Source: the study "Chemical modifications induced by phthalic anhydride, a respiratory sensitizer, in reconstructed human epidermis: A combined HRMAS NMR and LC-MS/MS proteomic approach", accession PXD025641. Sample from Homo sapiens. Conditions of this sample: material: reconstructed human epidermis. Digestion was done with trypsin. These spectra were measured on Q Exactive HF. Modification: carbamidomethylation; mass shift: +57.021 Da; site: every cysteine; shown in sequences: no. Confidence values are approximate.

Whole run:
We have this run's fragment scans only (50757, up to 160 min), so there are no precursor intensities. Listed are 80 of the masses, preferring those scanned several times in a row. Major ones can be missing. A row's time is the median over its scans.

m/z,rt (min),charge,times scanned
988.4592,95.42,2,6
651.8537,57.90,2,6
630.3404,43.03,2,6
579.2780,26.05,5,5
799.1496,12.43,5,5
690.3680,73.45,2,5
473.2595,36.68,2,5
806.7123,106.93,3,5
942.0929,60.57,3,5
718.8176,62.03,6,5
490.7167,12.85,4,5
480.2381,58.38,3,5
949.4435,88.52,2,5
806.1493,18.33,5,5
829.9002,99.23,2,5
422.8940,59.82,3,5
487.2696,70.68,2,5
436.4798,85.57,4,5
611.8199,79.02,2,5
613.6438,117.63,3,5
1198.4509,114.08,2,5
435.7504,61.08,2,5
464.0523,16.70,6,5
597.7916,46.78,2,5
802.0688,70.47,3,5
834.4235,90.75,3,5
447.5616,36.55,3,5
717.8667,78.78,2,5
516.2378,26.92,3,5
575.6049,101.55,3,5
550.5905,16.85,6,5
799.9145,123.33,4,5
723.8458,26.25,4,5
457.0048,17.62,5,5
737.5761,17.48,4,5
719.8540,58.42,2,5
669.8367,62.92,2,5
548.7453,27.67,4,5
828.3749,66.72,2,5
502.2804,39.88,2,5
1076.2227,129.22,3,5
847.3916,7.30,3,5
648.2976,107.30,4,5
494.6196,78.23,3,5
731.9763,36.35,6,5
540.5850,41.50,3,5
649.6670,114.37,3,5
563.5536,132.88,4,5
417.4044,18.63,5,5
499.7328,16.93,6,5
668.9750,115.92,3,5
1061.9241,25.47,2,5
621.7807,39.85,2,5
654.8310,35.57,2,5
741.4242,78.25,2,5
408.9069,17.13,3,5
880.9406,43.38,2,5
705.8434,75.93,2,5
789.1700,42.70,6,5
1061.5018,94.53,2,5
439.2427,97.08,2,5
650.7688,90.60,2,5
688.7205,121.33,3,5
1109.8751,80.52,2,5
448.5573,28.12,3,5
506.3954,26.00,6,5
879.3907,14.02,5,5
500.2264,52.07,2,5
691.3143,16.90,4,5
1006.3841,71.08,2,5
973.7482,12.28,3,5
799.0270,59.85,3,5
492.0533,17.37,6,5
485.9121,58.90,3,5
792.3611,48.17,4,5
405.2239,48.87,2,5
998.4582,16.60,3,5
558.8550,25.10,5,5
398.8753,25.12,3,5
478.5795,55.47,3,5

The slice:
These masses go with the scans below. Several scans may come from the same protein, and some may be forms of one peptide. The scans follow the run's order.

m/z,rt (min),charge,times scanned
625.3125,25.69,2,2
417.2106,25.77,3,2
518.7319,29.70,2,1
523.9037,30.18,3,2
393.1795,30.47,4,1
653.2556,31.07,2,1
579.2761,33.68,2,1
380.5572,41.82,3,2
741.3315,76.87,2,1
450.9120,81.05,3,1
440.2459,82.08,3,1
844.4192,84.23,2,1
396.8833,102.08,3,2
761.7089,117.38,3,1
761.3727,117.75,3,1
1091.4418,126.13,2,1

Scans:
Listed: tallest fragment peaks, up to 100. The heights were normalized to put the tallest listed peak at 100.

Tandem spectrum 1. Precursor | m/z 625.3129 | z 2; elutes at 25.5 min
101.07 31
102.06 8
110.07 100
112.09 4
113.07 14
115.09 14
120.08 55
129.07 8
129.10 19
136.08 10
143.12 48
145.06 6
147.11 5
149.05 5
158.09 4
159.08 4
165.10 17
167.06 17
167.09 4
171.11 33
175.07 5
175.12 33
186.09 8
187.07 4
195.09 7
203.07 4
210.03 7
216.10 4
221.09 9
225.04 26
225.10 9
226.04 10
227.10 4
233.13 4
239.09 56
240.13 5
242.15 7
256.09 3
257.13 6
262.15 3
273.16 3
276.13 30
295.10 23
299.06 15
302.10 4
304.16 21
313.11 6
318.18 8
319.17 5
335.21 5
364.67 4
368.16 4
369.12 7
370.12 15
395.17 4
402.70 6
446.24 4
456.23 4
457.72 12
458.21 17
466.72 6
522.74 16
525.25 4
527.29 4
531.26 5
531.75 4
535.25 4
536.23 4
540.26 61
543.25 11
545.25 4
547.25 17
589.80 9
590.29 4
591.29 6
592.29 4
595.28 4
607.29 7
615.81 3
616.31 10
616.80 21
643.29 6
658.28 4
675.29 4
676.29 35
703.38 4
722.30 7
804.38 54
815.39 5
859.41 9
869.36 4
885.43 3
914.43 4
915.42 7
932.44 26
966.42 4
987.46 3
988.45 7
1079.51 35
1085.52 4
Candidates, best first:
#1 AVFQKENEER, probability 99%
From: Serine protease inhibitor Kazal-type 5 (SPINK5, Q9NQ38)
Interpreted peaks: y8(2+) (540.26), Imm-F (120.08), y6 (804.38), a2 (143.12), y5 (676.29), y8 (1079.51), b2 (171.11), y1 (175.12), Imm-Q (101.07), int FQ (276.13), y7 (932.44), precursor-NH3(2+) (616.80), y2 (304.16), y4 (547.25), y7-NH3(2+) (458.21), y7-H2O(2+) (457.72), precursor-H2O(2+) (616.31), y9(2+) (589.80), b3 (318.18), Imm-E (102.06), y7-NH3 (915.42), y7(2+) (466.72), y6(2+) (402.70), y8-H2O(2+) (531.26), y5-H2O (658.28), y1-NH3 (158.09), Imm-R-NH3 (112.09), y7-H2O (914.43), b4 (446.24), y8-NH3(2+) (531.75), b6 (703.38)

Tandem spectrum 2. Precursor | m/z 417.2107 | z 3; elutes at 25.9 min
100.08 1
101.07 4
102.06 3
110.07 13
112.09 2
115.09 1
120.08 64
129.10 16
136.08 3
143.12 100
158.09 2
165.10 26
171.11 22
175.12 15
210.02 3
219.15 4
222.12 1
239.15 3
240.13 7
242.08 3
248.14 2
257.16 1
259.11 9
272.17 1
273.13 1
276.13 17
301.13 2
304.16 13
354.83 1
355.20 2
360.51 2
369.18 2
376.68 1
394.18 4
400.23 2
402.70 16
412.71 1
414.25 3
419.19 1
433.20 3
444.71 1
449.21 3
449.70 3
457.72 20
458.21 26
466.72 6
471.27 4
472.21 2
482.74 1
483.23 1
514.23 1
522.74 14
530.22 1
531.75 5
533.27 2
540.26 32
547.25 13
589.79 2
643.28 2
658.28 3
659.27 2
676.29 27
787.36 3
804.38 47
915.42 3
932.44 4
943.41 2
The same neutral mass as scan 1, in a different charge state and at about the same time. Shared peaks include that scan's y4, y5, y6, y6(2+), y7, y7(2+), y8(2+) and y9(2+).
Candidates, best first:
#1 AVFQKENEER, probability 99%
From: Serine protease inhibitor Kazal-type 5 (SPINK5, Q9NQ38)
Interpreted peaks: a2 (143.12), Imm-F (120.08), y6 (804.38), y8(2+) (540.26), y5 (676.29), y7-NH3(2+) (458.21), b2 (171.11), y7-H2O(2+) (457.72), int FQ (276.13), y6(2+) (402.70), y1 (175.12), y2 (304.16), y4 (547.25), y7(2+) (466.72), y8-NH3(2+) (531.75), y6-NH3(2+) (394.18), y7 (932.44), Imm-Q (101.07), y3 (433.20), y5-H2O (658.28), y6-NH3 (787.36), Imm-E (102.06), y7-NH3 (915.42), y9(2+) (589.79), y8(3+) (360.51), int FQKE (533.27), int FQ-CO (248.14), y5-NH3 (659.27), Imm-R-NH3 (112.09), y1-NH3 (158.09), y4-NH3 (530.22), int QK (257.16)

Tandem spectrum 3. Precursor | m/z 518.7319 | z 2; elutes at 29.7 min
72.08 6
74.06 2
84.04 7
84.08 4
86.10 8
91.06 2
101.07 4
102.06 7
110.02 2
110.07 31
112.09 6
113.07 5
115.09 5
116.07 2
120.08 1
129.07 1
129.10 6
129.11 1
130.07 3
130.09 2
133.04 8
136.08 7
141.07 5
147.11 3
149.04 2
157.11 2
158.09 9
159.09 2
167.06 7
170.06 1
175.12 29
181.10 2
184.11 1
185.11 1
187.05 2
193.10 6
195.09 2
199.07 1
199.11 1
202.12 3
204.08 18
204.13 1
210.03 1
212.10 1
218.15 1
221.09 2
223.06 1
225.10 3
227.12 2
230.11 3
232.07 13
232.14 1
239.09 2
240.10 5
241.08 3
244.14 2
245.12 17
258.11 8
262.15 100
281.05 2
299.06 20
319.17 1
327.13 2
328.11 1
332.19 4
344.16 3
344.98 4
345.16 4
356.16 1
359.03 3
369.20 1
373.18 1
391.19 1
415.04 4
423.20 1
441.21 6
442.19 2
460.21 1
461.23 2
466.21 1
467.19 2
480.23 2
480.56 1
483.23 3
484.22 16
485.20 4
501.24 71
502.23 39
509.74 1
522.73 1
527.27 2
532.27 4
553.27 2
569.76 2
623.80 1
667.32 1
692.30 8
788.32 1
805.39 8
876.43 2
Candidates, best first:
#1 CALCAENAK, probability 90%
From: Serine protease inhibitor Kazal-type 5 (SPINK5, Q9NQ38)
Interpreted peaks: a2 (204.08), b2 (232.07), y7 (805.39), y6 (692.30), Imm-L/I (86.10), a1 (133.04), Imm-E-H2O (84.04), Imm-E (102.06), y1-H2O (129.10), Imm-K-NH3 (84.08), b3 (345.16), y5 (532.27), y3 (332.19), y1 (147.11), y8 (876.43), y4 (461.23), y1-NH3 (130.09), y2 (218.15)

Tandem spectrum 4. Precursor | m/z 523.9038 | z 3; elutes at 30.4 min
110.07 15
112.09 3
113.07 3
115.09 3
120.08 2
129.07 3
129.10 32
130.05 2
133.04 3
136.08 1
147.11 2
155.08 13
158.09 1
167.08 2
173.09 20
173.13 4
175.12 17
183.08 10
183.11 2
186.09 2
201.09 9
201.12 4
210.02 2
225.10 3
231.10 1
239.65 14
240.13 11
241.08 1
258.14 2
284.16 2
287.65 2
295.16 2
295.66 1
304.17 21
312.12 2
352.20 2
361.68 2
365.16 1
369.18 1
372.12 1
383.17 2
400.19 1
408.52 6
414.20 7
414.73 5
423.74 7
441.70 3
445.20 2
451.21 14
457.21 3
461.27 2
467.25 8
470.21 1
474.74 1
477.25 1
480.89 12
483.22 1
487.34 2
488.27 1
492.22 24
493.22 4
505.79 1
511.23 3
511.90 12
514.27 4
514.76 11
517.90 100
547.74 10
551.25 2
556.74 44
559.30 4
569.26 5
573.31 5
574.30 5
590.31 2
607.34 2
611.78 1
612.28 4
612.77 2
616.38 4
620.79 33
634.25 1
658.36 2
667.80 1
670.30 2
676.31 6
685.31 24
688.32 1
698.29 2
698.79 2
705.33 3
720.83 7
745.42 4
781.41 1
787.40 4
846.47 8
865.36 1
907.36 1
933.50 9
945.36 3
Candidates, best first:
#1 EAEKETCDEFRR, probability 99%
From: Serine protease inhibitor Kazal-type 5 (SPINK5, Q9NQ38)
Interpreted peaks: precursor-H2O(3+) (517.90), y8(2+) (556.74), y9(2+) (620.79), y10(2+) (685.31), y7(2+) (492.22), y4(2+) (304.17), a2 (173.09), y1 (175.12), y3(2+) (239.65), y11(3+) (480.89), int EK-H2O (240.13), b2-H2O (183.08), y8-H2O(2+) (547.74), b2 (201.09), y9(3+) (414.20), y11(2+) (720.83), y10-H2O(2+) (676.31), b5-H2O (569.26), y9-NH3(2+) (612.28), Imm-R-NH3 (112.09), y5-NH3 (705.33), y6(2+) (441.70), Imm-C(cam) (133.04), y10(3+) (457.21), b8-H2O (945.36), y4-NH3 (590.31), y3-NH3 (461.27), y4-H2O(2+) (295.16), b11(2+) 13C (698.79), y5(2+) (361.68), b3-H2O (312.12), b11(2+) (698.29), Imm-F (120.08), b6-H2O (670.30), int EK (258.14), b6 (688.32), y9-H2O(2+) (611.78), y7-H2O(2+) (483.22), y1-NH3 (158.09), y6-NH3 (865.36), int ET (231.10), y4-NH3(2+) (295.66)
Another precursor seems to contribute: ISTEEAIRK (2+), giving y1 (147.11), b2 (201.12), y4 (487.34), y5 (616.38), y6 (745.42), y7 (846.47), y8 (933.50)

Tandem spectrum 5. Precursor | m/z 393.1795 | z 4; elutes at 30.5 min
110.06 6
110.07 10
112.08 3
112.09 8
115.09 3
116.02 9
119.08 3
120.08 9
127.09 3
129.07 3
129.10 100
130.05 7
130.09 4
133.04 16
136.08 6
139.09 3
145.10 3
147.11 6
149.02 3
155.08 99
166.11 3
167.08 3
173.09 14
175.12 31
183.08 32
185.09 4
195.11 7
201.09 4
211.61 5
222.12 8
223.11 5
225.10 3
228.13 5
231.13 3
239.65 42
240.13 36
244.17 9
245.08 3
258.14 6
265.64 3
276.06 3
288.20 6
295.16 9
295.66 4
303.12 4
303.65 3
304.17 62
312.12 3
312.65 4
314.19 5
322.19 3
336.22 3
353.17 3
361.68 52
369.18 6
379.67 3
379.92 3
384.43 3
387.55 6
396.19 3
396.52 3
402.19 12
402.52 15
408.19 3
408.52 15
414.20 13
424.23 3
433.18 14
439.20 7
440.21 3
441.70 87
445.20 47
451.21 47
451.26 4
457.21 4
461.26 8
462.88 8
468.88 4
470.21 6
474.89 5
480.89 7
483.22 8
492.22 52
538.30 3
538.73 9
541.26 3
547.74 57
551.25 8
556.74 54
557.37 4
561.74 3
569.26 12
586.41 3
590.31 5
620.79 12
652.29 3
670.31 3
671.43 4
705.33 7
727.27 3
The same neutral mass as scan 4, in a different charge state and at about the same time. Shared peaks include scan 4's y5(2+), y6(2+), y7(2+), y8(2+), y9(2+), y9(3+), y10(3+) and y11(3+).
Candidates, best first:
#1 EAEKETCDEFRR, probability 99%
From: Serine protease inhibitor Kazal-type 5 (SPINK5, Q9NQ38)
Interpreted peaks: y6(2+) (441.70), y4(2+) (304.17), y8-H2O(2+) (547.74), y8(2+) (556.74), y7(2+) (492.22), y5(2+) (361.68), y3(2+) (239.65), int EK-H2O (240.13), b2-H2O (183.08), y1 (175.12), Imm-C(cam) (133.04), y6-NH3(2+) (433.18), a2 (173.09), y9(3+) (414.20), y9(2+) (620.79), b5-H2O (569.26), y4-H2O(2+) (295.16), Imm-F (120.08), y7-H2O(2+) (483.22), Imm-R-NH3 (112.09), y3-NH3 (461.26), y11(3+) (480.89), y5-NH3 (705.33), int EK (258.14), y2-NH3 (314.19), y4-NH3 (590.31), b2 (201.09), y10(3+) (457.21), b4-H2O (440.21), y2(2+) (166.11), int CD (276.06), b3-H2O (312.12), int DE (245.08), y5-NH3(2+) (353.17), b6-H2O (670.31), y3-NH3(2+) (231.13)

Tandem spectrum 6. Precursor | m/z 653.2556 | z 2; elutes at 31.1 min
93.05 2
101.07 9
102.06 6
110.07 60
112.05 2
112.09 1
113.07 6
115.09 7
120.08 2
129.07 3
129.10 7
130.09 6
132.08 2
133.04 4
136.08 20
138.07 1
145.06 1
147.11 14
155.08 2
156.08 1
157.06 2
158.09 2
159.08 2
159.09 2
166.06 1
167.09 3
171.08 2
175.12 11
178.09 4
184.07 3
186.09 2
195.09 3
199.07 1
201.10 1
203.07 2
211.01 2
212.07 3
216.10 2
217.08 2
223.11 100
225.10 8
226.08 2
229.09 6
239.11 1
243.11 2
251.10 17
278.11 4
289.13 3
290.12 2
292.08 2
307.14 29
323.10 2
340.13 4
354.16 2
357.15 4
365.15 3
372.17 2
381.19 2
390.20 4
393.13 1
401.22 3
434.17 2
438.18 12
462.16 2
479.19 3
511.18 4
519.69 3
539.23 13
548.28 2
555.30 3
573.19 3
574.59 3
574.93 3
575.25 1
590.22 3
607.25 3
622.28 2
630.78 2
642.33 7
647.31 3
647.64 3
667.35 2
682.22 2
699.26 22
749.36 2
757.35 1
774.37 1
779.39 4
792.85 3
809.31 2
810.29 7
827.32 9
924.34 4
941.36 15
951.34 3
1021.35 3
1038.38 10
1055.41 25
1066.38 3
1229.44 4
Candidates, best first:
#1 SYNNQCTMCK, probability 99%
From: Serine protease inhibitor Kazal-type 5 (SPINK5, Q9NQ38)
Interpreted peaks: a2 (223.11), y2 (307.14), y8 (1055.41), y5 (699.26), Imm-Y (136.08), b2 (251.10), y7 (941.36), y1 (147.11), y4 (539.23), y3 (438.18), y8-NH3 (1038.38), Imm-Q (101.07), y6 (827.32), y6-NH3 (810.29), y1-H2O (129.10), y1-NH3 (130.09), int NN (229.09), int NNQ (357.15), int YN (278.11), y7-NH3 (924.34), Imm-C(cam) (133.04), b4 (479.19), b5-NH3 (590.22), y8-NH3(2+) (519.69), b3 (365.15), y2-H2O (289.13), b5 (607.25), y6-H2O (809.31), b4-NH3 (462.16), int NQ (243.11), int MC (292.08), y2-NH3 (290.12), int CTM (393.13), int NN-CO (201.10)

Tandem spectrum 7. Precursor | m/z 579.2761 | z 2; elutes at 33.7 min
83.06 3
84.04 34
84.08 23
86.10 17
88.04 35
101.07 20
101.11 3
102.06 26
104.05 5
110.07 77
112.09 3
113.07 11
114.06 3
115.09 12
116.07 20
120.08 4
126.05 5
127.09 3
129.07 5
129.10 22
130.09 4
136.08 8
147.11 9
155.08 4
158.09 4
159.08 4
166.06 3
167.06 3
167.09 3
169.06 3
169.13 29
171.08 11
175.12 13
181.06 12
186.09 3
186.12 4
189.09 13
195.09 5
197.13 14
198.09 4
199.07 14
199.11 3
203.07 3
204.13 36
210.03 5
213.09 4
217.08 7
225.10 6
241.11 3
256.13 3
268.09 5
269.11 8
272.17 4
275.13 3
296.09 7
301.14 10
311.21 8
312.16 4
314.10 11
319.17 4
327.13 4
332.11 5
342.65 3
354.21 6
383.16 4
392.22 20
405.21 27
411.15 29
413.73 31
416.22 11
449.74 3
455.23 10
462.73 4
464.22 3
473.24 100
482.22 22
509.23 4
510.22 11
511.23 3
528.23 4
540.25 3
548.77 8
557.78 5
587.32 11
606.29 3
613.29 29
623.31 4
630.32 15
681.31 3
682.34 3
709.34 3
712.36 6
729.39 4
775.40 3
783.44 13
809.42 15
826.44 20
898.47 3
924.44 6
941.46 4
Candidates, best first:
#1 ESDPVR(cit)GPDGK, probability 90%
From: Serine protease inhibitor Kazal-type 5 (SPINK5, Q9NQ38)
Interpreted peaks: y5 (473.24), y2 (204.13), Imm-D (88.04), Imm-E-H2O (84.04), y8(2+) (413.73), b4-H2O (411.15), int PV-CO (169.13), y6-NH3 (613.29), y8-NH3(2+) (405.21), a1 (102.06), Imm-K-NH3 (84.08), y1-H2O (129.10), y8 (826.44), y8-NH3 (809.42), y6 (630.32), b2-H2O (199.07), int PV (197.13), a2 (189.09), y4 (416.22), b5-H2O (510.22), b3-H2O (314.10), y5-H2O (455.23), y1 (147.11), b2 (217.08), y7-NH3 (712.36), y9-NH3 (924.44), int PVR(cit) (354.21), b3 (332.11), b5 (528.23), y1-NH3 (130.09), y9 (941.46), int GPDG (327.13), y9-NH3(2+) (462.73), int GP (155.08), y2-H2O (186.12), y7 (729.39), int DP (213.09), int PVR(cit)GPD (623.31), int DPV (312.16), int SD (203.07), int GP-CO (127.09), Imm-K (101.11)

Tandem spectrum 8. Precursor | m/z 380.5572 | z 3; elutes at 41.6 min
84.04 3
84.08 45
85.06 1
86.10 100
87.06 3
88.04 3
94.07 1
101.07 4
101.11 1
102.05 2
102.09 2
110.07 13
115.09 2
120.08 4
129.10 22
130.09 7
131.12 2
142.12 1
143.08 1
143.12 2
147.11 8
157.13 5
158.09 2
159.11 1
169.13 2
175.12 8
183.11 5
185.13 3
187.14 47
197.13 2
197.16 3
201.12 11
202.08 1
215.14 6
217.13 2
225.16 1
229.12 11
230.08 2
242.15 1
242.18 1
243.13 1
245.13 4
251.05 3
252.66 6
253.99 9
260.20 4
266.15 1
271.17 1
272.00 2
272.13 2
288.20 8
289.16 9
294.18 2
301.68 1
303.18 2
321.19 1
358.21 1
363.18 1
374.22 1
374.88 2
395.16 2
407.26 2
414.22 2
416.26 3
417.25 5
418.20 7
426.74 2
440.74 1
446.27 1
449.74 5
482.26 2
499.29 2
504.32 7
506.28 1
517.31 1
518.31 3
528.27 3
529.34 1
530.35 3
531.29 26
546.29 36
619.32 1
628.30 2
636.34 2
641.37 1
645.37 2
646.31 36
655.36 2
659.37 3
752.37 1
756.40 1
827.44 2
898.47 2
Candidates, best first:
#1 KLAADHPFLK, probability 99%
From: Gasdermin-A (GSDMA, Q96QA5)
Interpreted peaks: Imm-L/I (86.10), Imm-K-NH3 (84.08), y1-H2O (129.10), Imm-H (110.07), y1 (147.11), y4 (504.32), y1-NH3 (130.09), y4(2+) (252.66), y8(2+) (449.74), Imm-F (120.08), y2 (260.20), Imm-D (88.04), y3 (407.26), y7 (827.44), precursor-NH3(3+) (374.88), b5 (499.29), b5-NH3 (482.26), y8 (898.47), b6 (636.34), y7(2+) (414.22), int AADH (395.16), a1 (101.11), y9(2+) (506.28), int PFL (358.21), b8(2+) (440.74), y5 (641.37), y6 (756.40), b2 (242.18), y5(2+) (321.19), b2-NH3 (225.16), b6-NH3 (619.32)

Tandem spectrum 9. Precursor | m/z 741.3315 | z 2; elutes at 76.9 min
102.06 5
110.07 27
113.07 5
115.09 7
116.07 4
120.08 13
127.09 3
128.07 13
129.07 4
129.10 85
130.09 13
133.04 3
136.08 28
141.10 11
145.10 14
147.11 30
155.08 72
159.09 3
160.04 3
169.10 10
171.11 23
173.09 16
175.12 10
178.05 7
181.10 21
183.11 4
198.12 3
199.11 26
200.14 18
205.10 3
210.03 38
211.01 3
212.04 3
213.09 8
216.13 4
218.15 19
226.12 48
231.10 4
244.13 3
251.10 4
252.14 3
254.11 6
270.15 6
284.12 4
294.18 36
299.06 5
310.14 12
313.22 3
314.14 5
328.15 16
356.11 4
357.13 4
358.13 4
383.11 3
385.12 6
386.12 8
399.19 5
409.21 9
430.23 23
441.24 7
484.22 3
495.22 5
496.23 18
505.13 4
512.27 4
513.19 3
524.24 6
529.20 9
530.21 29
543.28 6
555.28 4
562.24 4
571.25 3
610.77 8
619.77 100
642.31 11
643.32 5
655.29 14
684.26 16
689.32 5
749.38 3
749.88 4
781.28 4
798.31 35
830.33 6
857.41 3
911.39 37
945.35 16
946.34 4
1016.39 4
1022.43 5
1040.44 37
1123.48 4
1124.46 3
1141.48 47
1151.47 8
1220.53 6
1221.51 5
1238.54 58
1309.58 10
Candidates, best first:
#1 ATAPTELNCDDFK, probability 99%
From: Serine protease inhibitor Kazal-type 5 (SPINK5, Q9NQ38)
Interpreted peaks: y10(2+) (619.77), y1-H2O (129.10), b2-H2O (155.08), y10 (1238.54), b3-H2O (226.12), y9 (1141.48), y7 (911.39), y8 (1040.44), y2 (294.18), y6 (798.31), y1 (147.11), int PT (199.11), int PT-CO (171.11), int PT-H2O (181.10), b2 (173.09), int PTE (328.15), y5 (684.26), y11(2+) (655.29), a2 (145.10), y1-NH3 (130.09), Imm-F (120.08), int PTE-H2O (310.14), int AP-CO (141.10), int AP (169.10), y11 (1309.58), y3 (409.21), y10-H2O(2+) (610.77), int TE-H2O (213.09), int PTEL (441.24), y4 (524.24), int TAP (270.15), y10-H2O (1220.53), Imm-E (102.06), int APTE (399.19), y8-H2O (1022.43), y10-NH3 (1221.51), int PTELN (555.28), int TE (231.10), y9-H2O (1123.48), int NCDD (505.13), y6-NH3 (781.28), a3 (216.13), y9-H2O(2+) (562.24), int TAP-H2O (252.14), y9(2+) (571.25), b3 (244.13), Imm-C(cam) (133.04), y9-NH3 (1124.46)

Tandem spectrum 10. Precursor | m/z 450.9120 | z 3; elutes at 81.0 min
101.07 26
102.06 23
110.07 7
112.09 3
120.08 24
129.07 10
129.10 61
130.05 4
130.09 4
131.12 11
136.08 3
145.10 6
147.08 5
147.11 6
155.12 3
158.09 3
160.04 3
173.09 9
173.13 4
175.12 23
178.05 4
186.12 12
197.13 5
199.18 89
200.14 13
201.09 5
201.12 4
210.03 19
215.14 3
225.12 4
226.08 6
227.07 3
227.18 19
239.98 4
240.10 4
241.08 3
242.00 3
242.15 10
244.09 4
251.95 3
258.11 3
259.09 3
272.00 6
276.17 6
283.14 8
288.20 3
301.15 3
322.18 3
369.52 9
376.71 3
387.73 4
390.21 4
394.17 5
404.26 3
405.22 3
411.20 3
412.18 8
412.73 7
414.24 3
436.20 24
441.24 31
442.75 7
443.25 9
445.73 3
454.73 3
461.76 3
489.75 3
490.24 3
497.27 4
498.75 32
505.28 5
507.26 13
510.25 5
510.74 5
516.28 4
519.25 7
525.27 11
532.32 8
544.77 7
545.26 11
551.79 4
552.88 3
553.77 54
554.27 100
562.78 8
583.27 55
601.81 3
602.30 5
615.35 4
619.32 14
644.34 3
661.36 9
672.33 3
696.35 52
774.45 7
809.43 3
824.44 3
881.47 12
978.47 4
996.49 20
Candidates, best first:
#1 LLQN(deam)GKLFCTR, probability 99%
From: Serine protease inhibitor Kazal-type 5 (SPINK5, Q9NQ38)
Interpreted peaks: y9-NH3(2+) (554.27), a2 (199.18), y4 (583.27), y9-H2O(2+) (553.77), y5 (696.35), y8(2+) (498.75), y7(2+) (441.24), Imm-Q (101.07), Imm-F (120.08), y3 (436.20), y1 (175.12), y8 (996.49), b2 (227.18), y10(2+) (619.32), y7 (881.47), int GK (186.12), int LQ (242.15), y9(2+) (562.78), y6(2+) (412.73), y2 (276.17), int QN(deam) (244.09), y8-H2O (978.47), y6 (824.44), int N(deam)GK (301.15), int N(deam)GKL (414.24), y8-NH3(2+) (490.24), Imm-R-NH3 (112.09), y8-H2O(2+) (489.75), y1-NH3 (158.09)

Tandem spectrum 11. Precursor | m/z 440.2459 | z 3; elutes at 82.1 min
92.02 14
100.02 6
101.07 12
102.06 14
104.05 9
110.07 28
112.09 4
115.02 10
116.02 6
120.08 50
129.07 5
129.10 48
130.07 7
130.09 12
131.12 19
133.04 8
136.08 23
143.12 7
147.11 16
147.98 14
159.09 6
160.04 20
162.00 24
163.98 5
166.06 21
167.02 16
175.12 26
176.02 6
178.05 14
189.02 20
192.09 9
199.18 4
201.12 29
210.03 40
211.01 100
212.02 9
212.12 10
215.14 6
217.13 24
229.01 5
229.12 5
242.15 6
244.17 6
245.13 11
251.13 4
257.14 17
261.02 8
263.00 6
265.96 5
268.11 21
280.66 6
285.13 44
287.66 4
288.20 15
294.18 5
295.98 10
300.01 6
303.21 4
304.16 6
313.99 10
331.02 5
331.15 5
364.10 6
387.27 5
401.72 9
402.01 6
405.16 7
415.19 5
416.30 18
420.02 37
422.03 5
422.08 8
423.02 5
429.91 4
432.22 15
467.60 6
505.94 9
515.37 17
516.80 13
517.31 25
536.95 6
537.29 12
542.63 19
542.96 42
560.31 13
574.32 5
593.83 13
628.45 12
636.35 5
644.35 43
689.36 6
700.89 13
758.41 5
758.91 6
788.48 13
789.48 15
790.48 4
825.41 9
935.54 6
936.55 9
Candidates, best first:
#1 FHPFCLVLRK with an M+2 precursor, probability 90%
From: Gasdermin-A (GSDMA, Q96QA5)
Interpreted peaks: Imm-F (120.08), y1-H2O (129.10), b2 (285.13), Imm-H (110.07), y8(2+) 13C (517.31), y3 (416.30), y4 (515.37), a2 (257.14), y1 (147.11), y6 13C (789.48), y8(2+) (516.80), y6 (788.48), y1-NH3 (130.09), y5 (628.45), Imm-C(cam) (133.04), Imm-R-NH3 (112.09), y2 (303.21)

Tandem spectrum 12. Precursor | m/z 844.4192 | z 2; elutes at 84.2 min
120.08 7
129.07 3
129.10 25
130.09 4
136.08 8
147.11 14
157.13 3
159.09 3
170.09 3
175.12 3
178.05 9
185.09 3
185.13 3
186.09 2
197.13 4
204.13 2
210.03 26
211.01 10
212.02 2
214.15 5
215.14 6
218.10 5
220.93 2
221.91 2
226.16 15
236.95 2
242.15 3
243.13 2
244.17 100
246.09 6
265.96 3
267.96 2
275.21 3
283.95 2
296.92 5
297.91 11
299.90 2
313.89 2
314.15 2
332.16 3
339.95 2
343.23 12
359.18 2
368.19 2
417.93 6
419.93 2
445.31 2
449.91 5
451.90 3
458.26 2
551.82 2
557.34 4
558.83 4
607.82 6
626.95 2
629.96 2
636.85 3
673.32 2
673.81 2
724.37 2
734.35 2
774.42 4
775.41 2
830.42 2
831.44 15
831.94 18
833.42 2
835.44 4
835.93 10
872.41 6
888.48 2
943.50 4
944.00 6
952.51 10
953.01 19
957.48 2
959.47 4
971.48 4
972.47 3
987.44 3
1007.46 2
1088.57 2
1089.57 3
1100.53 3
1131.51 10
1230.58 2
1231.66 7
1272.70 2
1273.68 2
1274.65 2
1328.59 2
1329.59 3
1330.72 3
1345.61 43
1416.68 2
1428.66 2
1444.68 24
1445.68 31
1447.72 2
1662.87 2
Candidates, best first:
#1 NMLDTRVEGDVDVPK, probability 99%
From: Gasdermin-A (GSDMA, Q96QA5)
Interpreted peaks: y2 (244.17), b12 (1345.61), b13 13C (1445.68), y1-H2O (129.10), b13 (1444.68), y2-H2O (226.16), y1 (147.11), y3 (343.23), b10 (1131.51), y11(2+) (607.82), b2 (246.09), a2 (218.10), b8 (959.47), y1-NH3 (130.09), y5 (557.34), b12-NH3 13C (1329.59), y4 (458.26), a13 (1416.68), b12-NH3 (1328.59), b11 (1230.58), b3 (359.18), b7 (830.42)

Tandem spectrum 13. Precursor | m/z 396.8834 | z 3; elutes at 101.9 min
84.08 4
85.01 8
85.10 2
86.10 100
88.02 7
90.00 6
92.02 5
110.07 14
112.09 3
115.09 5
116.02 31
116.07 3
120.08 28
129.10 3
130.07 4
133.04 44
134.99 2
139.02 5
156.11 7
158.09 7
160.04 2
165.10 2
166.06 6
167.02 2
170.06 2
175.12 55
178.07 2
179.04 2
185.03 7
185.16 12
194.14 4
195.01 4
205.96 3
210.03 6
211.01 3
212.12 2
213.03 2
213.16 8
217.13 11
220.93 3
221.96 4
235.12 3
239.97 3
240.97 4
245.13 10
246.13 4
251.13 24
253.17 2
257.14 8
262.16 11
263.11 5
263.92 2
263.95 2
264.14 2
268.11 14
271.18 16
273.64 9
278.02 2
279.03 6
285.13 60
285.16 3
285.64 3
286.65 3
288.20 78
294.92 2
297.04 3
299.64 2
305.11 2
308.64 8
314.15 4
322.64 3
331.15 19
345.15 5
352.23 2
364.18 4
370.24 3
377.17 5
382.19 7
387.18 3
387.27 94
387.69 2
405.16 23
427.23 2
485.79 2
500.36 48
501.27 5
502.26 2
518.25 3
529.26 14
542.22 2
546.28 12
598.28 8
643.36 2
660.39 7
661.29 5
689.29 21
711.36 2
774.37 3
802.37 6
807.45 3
Candidates, best first:
#1 FHPFCLVLR, probability 99%
From: Gasdermin-A (GSDMA, Q96QA5)
Interpreted peaks: Imm-L/I (86.10), y3 (387.27), y2 (288.20), b2 (285.13), y1 (175.12), y4 (500.36), Imm-C(cam) (133.04), Imm-F (120.08), int PFC (405.16), b5 (689.29), y2-NH3 (271.18), Imm-H (110.07), b4 (529.26), int LV-CO (185.16), int PF-CO (217.13), int PF (245.13), int LV (213.16), a2 (257.14), y5 (660.39), y1-NH3 (158.09), b3 (382.19), b6 (802.37), b5(2+) (345.15), a5 (661.29), b3-H2O (364.18), y3(2+) (194.14), int PFCL (518.25), y3-NH3 (370.24), int HP (235.12), a6 (774.37), Imm-R-NH3 (112.09), y6 (807.45), int HPFC (542.22), y5-NH3 (643.36)

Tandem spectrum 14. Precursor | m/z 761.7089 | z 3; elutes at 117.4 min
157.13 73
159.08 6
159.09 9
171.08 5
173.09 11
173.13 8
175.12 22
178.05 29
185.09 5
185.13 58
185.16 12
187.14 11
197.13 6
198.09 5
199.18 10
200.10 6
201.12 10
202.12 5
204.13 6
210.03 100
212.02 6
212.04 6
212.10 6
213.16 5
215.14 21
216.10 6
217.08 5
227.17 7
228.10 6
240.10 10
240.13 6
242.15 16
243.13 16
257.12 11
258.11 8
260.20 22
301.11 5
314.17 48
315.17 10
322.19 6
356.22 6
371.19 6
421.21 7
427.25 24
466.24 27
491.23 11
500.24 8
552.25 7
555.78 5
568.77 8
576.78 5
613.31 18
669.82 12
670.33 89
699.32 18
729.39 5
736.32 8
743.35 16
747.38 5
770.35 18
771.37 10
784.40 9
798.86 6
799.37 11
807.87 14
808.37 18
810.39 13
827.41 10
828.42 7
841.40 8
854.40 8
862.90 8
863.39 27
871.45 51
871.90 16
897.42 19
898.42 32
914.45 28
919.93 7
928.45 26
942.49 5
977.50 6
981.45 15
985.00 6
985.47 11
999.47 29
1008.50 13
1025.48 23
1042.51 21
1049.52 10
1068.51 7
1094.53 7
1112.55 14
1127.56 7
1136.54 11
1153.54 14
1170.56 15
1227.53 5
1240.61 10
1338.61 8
Candidates, best first:
#1 KYEMFAQTLQQ(deam)SRGFGSFR with an M+1 precursor, probability 90%
From: Transitional endoplasmic reticulum ATPase (VCP, P55072)
Interpreted peaks: y6 (670.33), b7 (898.42), b8 (999.47), y4 (466.24), b16-H2O(2+) (928.45), y9-NH3 (1025.48), y1 (175.12), y9 (1042.51), b5 (699.32), y5 (613.31), b6 (770.35), b8-H2O (981.45), y10 (1170.56), b9 (1112.55), y10-NH3 (1153.54), b8-H2O(2+) (491.23), b10 (1240.61), b8(2+) (500.24), b4 (552.25), b3 (421.21), y18-H2O(2+) (1068.51), b9-H2O (1094.53), y2 (322.19), int LQQ(deam) (371.19), y10-H2O(2+) (576.78)

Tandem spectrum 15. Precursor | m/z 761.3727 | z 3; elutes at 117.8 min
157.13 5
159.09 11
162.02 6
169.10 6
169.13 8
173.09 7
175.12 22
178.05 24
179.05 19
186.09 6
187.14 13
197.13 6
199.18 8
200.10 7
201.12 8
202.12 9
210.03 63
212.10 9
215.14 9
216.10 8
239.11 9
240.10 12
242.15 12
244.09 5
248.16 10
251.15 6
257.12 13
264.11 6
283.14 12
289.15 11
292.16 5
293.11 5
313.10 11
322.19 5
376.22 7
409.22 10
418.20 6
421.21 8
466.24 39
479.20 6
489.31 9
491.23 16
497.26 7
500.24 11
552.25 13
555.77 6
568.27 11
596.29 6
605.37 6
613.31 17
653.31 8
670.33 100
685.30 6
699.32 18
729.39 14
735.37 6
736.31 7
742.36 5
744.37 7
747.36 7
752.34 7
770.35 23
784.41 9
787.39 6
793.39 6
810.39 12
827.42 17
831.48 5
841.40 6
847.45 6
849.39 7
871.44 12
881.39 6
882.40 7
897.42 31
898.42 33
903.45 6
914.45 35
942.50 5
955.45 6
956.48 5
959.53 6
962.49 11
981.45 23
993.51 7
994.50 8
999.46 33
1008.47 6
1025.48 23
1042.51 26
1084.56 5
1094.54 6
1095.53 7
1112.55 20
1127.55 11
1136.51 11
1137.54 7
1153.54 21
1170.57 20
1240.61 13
Candidates, best first:
#1 KYEMFAQTLQQSR(cit)GFGSFR, probability 90%
From: Transitional endoplasmic reticulum ATPase (VCP, P55072)
Interpreted peaks: y6 (670.33), y4 (466.24), y8 (914.45), b8 (999.46), b7 (898.42), y8-NH3 (897.42), y9 (1042.51), y9-NH3 (1025.48), b8-H2O (981.45), b6 (770.35), y1 (175.12), y10-NH3 (1153.54), b9 (1112.55), y10 (1170.57), b5 (699.32), y5 (613.31), y7 (827.42), b8-H2O(2+) (491.23), b10 (1240.61), int QQ (257.12), int TL-CO (187.14), b4 (552.25), y7-NH3 (810.39), int LQ (242.15), b8(2+) (500.24), y3 (409.22), int TL (215.14), int QS (216.10), b3 (421.21), y6-NH3 (653.31), int AQ (200.10), b6-H2O (752.34), b9-NH3 (1095.53), b9-H2O (1094.54), y5-NH3 (596.29), int TL-H2O (197.13), b7-NH3 (881.39), int EMFA (479.20), y2 (322.19), int YE (293.11), a6 (742.36), b2 (292.16)

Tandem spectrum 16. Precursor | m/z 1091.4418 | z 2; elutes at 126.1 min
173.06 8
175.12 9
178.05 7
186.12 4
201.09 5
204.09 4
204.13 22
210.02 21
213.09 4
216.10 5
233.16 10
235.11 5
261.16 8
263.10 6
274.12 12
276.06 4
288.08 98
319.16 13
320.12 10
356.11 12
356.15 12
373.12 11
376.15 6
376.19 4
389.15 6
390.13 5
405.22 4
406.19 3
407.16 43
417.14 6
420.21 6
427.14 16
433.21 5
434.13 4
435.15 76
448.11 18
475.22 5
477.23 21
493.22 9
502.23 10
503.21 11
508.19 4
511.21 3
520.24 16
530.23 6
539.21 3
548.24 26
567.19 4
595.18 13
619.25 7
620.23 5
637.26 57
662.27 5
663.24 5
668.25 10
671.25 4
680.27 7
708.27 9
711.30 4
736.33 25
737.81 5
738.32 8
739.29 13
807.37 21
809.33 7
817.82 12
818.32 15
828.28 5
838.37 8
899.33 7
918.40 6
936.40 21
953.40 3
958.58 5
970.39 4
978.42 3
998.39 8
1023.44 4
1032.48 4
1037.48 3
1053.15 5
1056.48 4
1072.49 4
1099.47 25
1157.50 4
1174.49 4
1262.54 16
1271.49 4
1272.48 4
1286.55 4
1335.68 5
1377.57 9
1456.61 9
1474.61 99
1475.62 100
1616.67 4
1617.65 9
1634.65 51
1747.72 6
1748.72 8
Candidates, best first:
#1 DGDFICPDYYEAVCGTDGK, probability 99%
From: Serine protease inhibitor Kazal-type 5 (SPINK5, Q9NQ38)
Interpreted peaks: y13 13C (1475.62), y13 (1474.61), b3 (288.08), b4 (435.15), y6 (637.26), y14 (1634.65), a4 (407.16), b5 (548.24), y10 (1099.47), y7 (736.33), y2 (204.13), y9 (936.40), y5 (477.23), y8 (807.37), a5 (520.24), y11 (1262.54), y14(2+) 13C (818.32), int PDYYEA (739.29), y3 (319.16), int IC (274.12), y14(2+) (817.82), int CPD (373.12), int GDF (320.12), int PDYYE (668.25), int FI-CO (233.16), b6 (708.27), y13-H2O (1456.61), y12 (1377.57), int FI (261.16), y15 13C (1748.72), y13(2+) 13C (738.32), b2 (173.06), a6 (680.27), y6-H2O (619.25), b5-H2O (530.23), int PDY (376.15), b4-H2O (417.14), y9-H2O (918.40), y15 (1747.72), int DF (263.10), y4 (420.21), y13(2+) (737.81), y6-NH3 (620.23), int EA (201.09), int GDFI (433.21), int DF-CO (235.11), y2-H2O (186.12), int CGTD (434.13), int PD (213.09), int PDYY (539.21)

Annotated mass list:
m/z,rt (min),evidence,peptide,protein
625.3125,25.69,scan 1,AVFQKENEER,SPINK5
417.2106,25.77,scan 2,AVFQKENEER,SPINK5
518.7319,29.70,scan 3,CALCAENAK,SPINK5
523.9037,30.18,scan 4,EAEKETCDEFRR,SPINK5
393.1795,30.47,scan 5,EAEKETCDEFRR,SPINK5
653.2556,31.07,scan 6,SYNNQCTMCK,SPINK5
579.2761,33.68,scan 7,ESDPVR(cit)GPDGK,SPINK5
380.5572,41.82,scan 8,KLAADHPFLK,GSDMA
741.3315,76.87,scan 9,ATAPTELNCDDFK,SPINK5
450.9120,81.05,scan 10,LLQN(deam)GKLFCTR,SPINK5
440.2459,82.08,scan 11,FHPFCLVLRK with an M+2 precursor,GSDMA
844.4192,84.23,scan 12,NMLDTRVEGDVDVPK,GSDMA
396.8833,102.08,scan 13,FHPFCLVLR,GSDMA
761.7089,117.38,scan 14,KYEMFAQTLQQ(deam)SRGFGSFR with an M+1 precursor,VCP
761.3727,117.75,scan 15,KYEMFAQTLQQSR(cit)GFGSFR,VCP
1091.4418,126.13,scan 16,DGDFICPDYYEAVCGTDGK,SPINK5

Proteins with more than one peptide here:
- Scans 1, 2, 3, 4, 5, 6, 7, 9, 10 and 16: 8 peptides of Serine protease inhibitor Kazal-type 5 (SPINK5, Q9NQ38). These scans cover residues 89-101, 106-124, 130-138, 626-648, 670-679, 735-744 and 791-801 of its 1064 residues.
- Scans 8, 11, 12 and 13: 4 peptides of Gasdermin-A (GSDMA, Q96QA5). These scans cover residues 33-42, 83-97 and 132-141 of its 445 residues.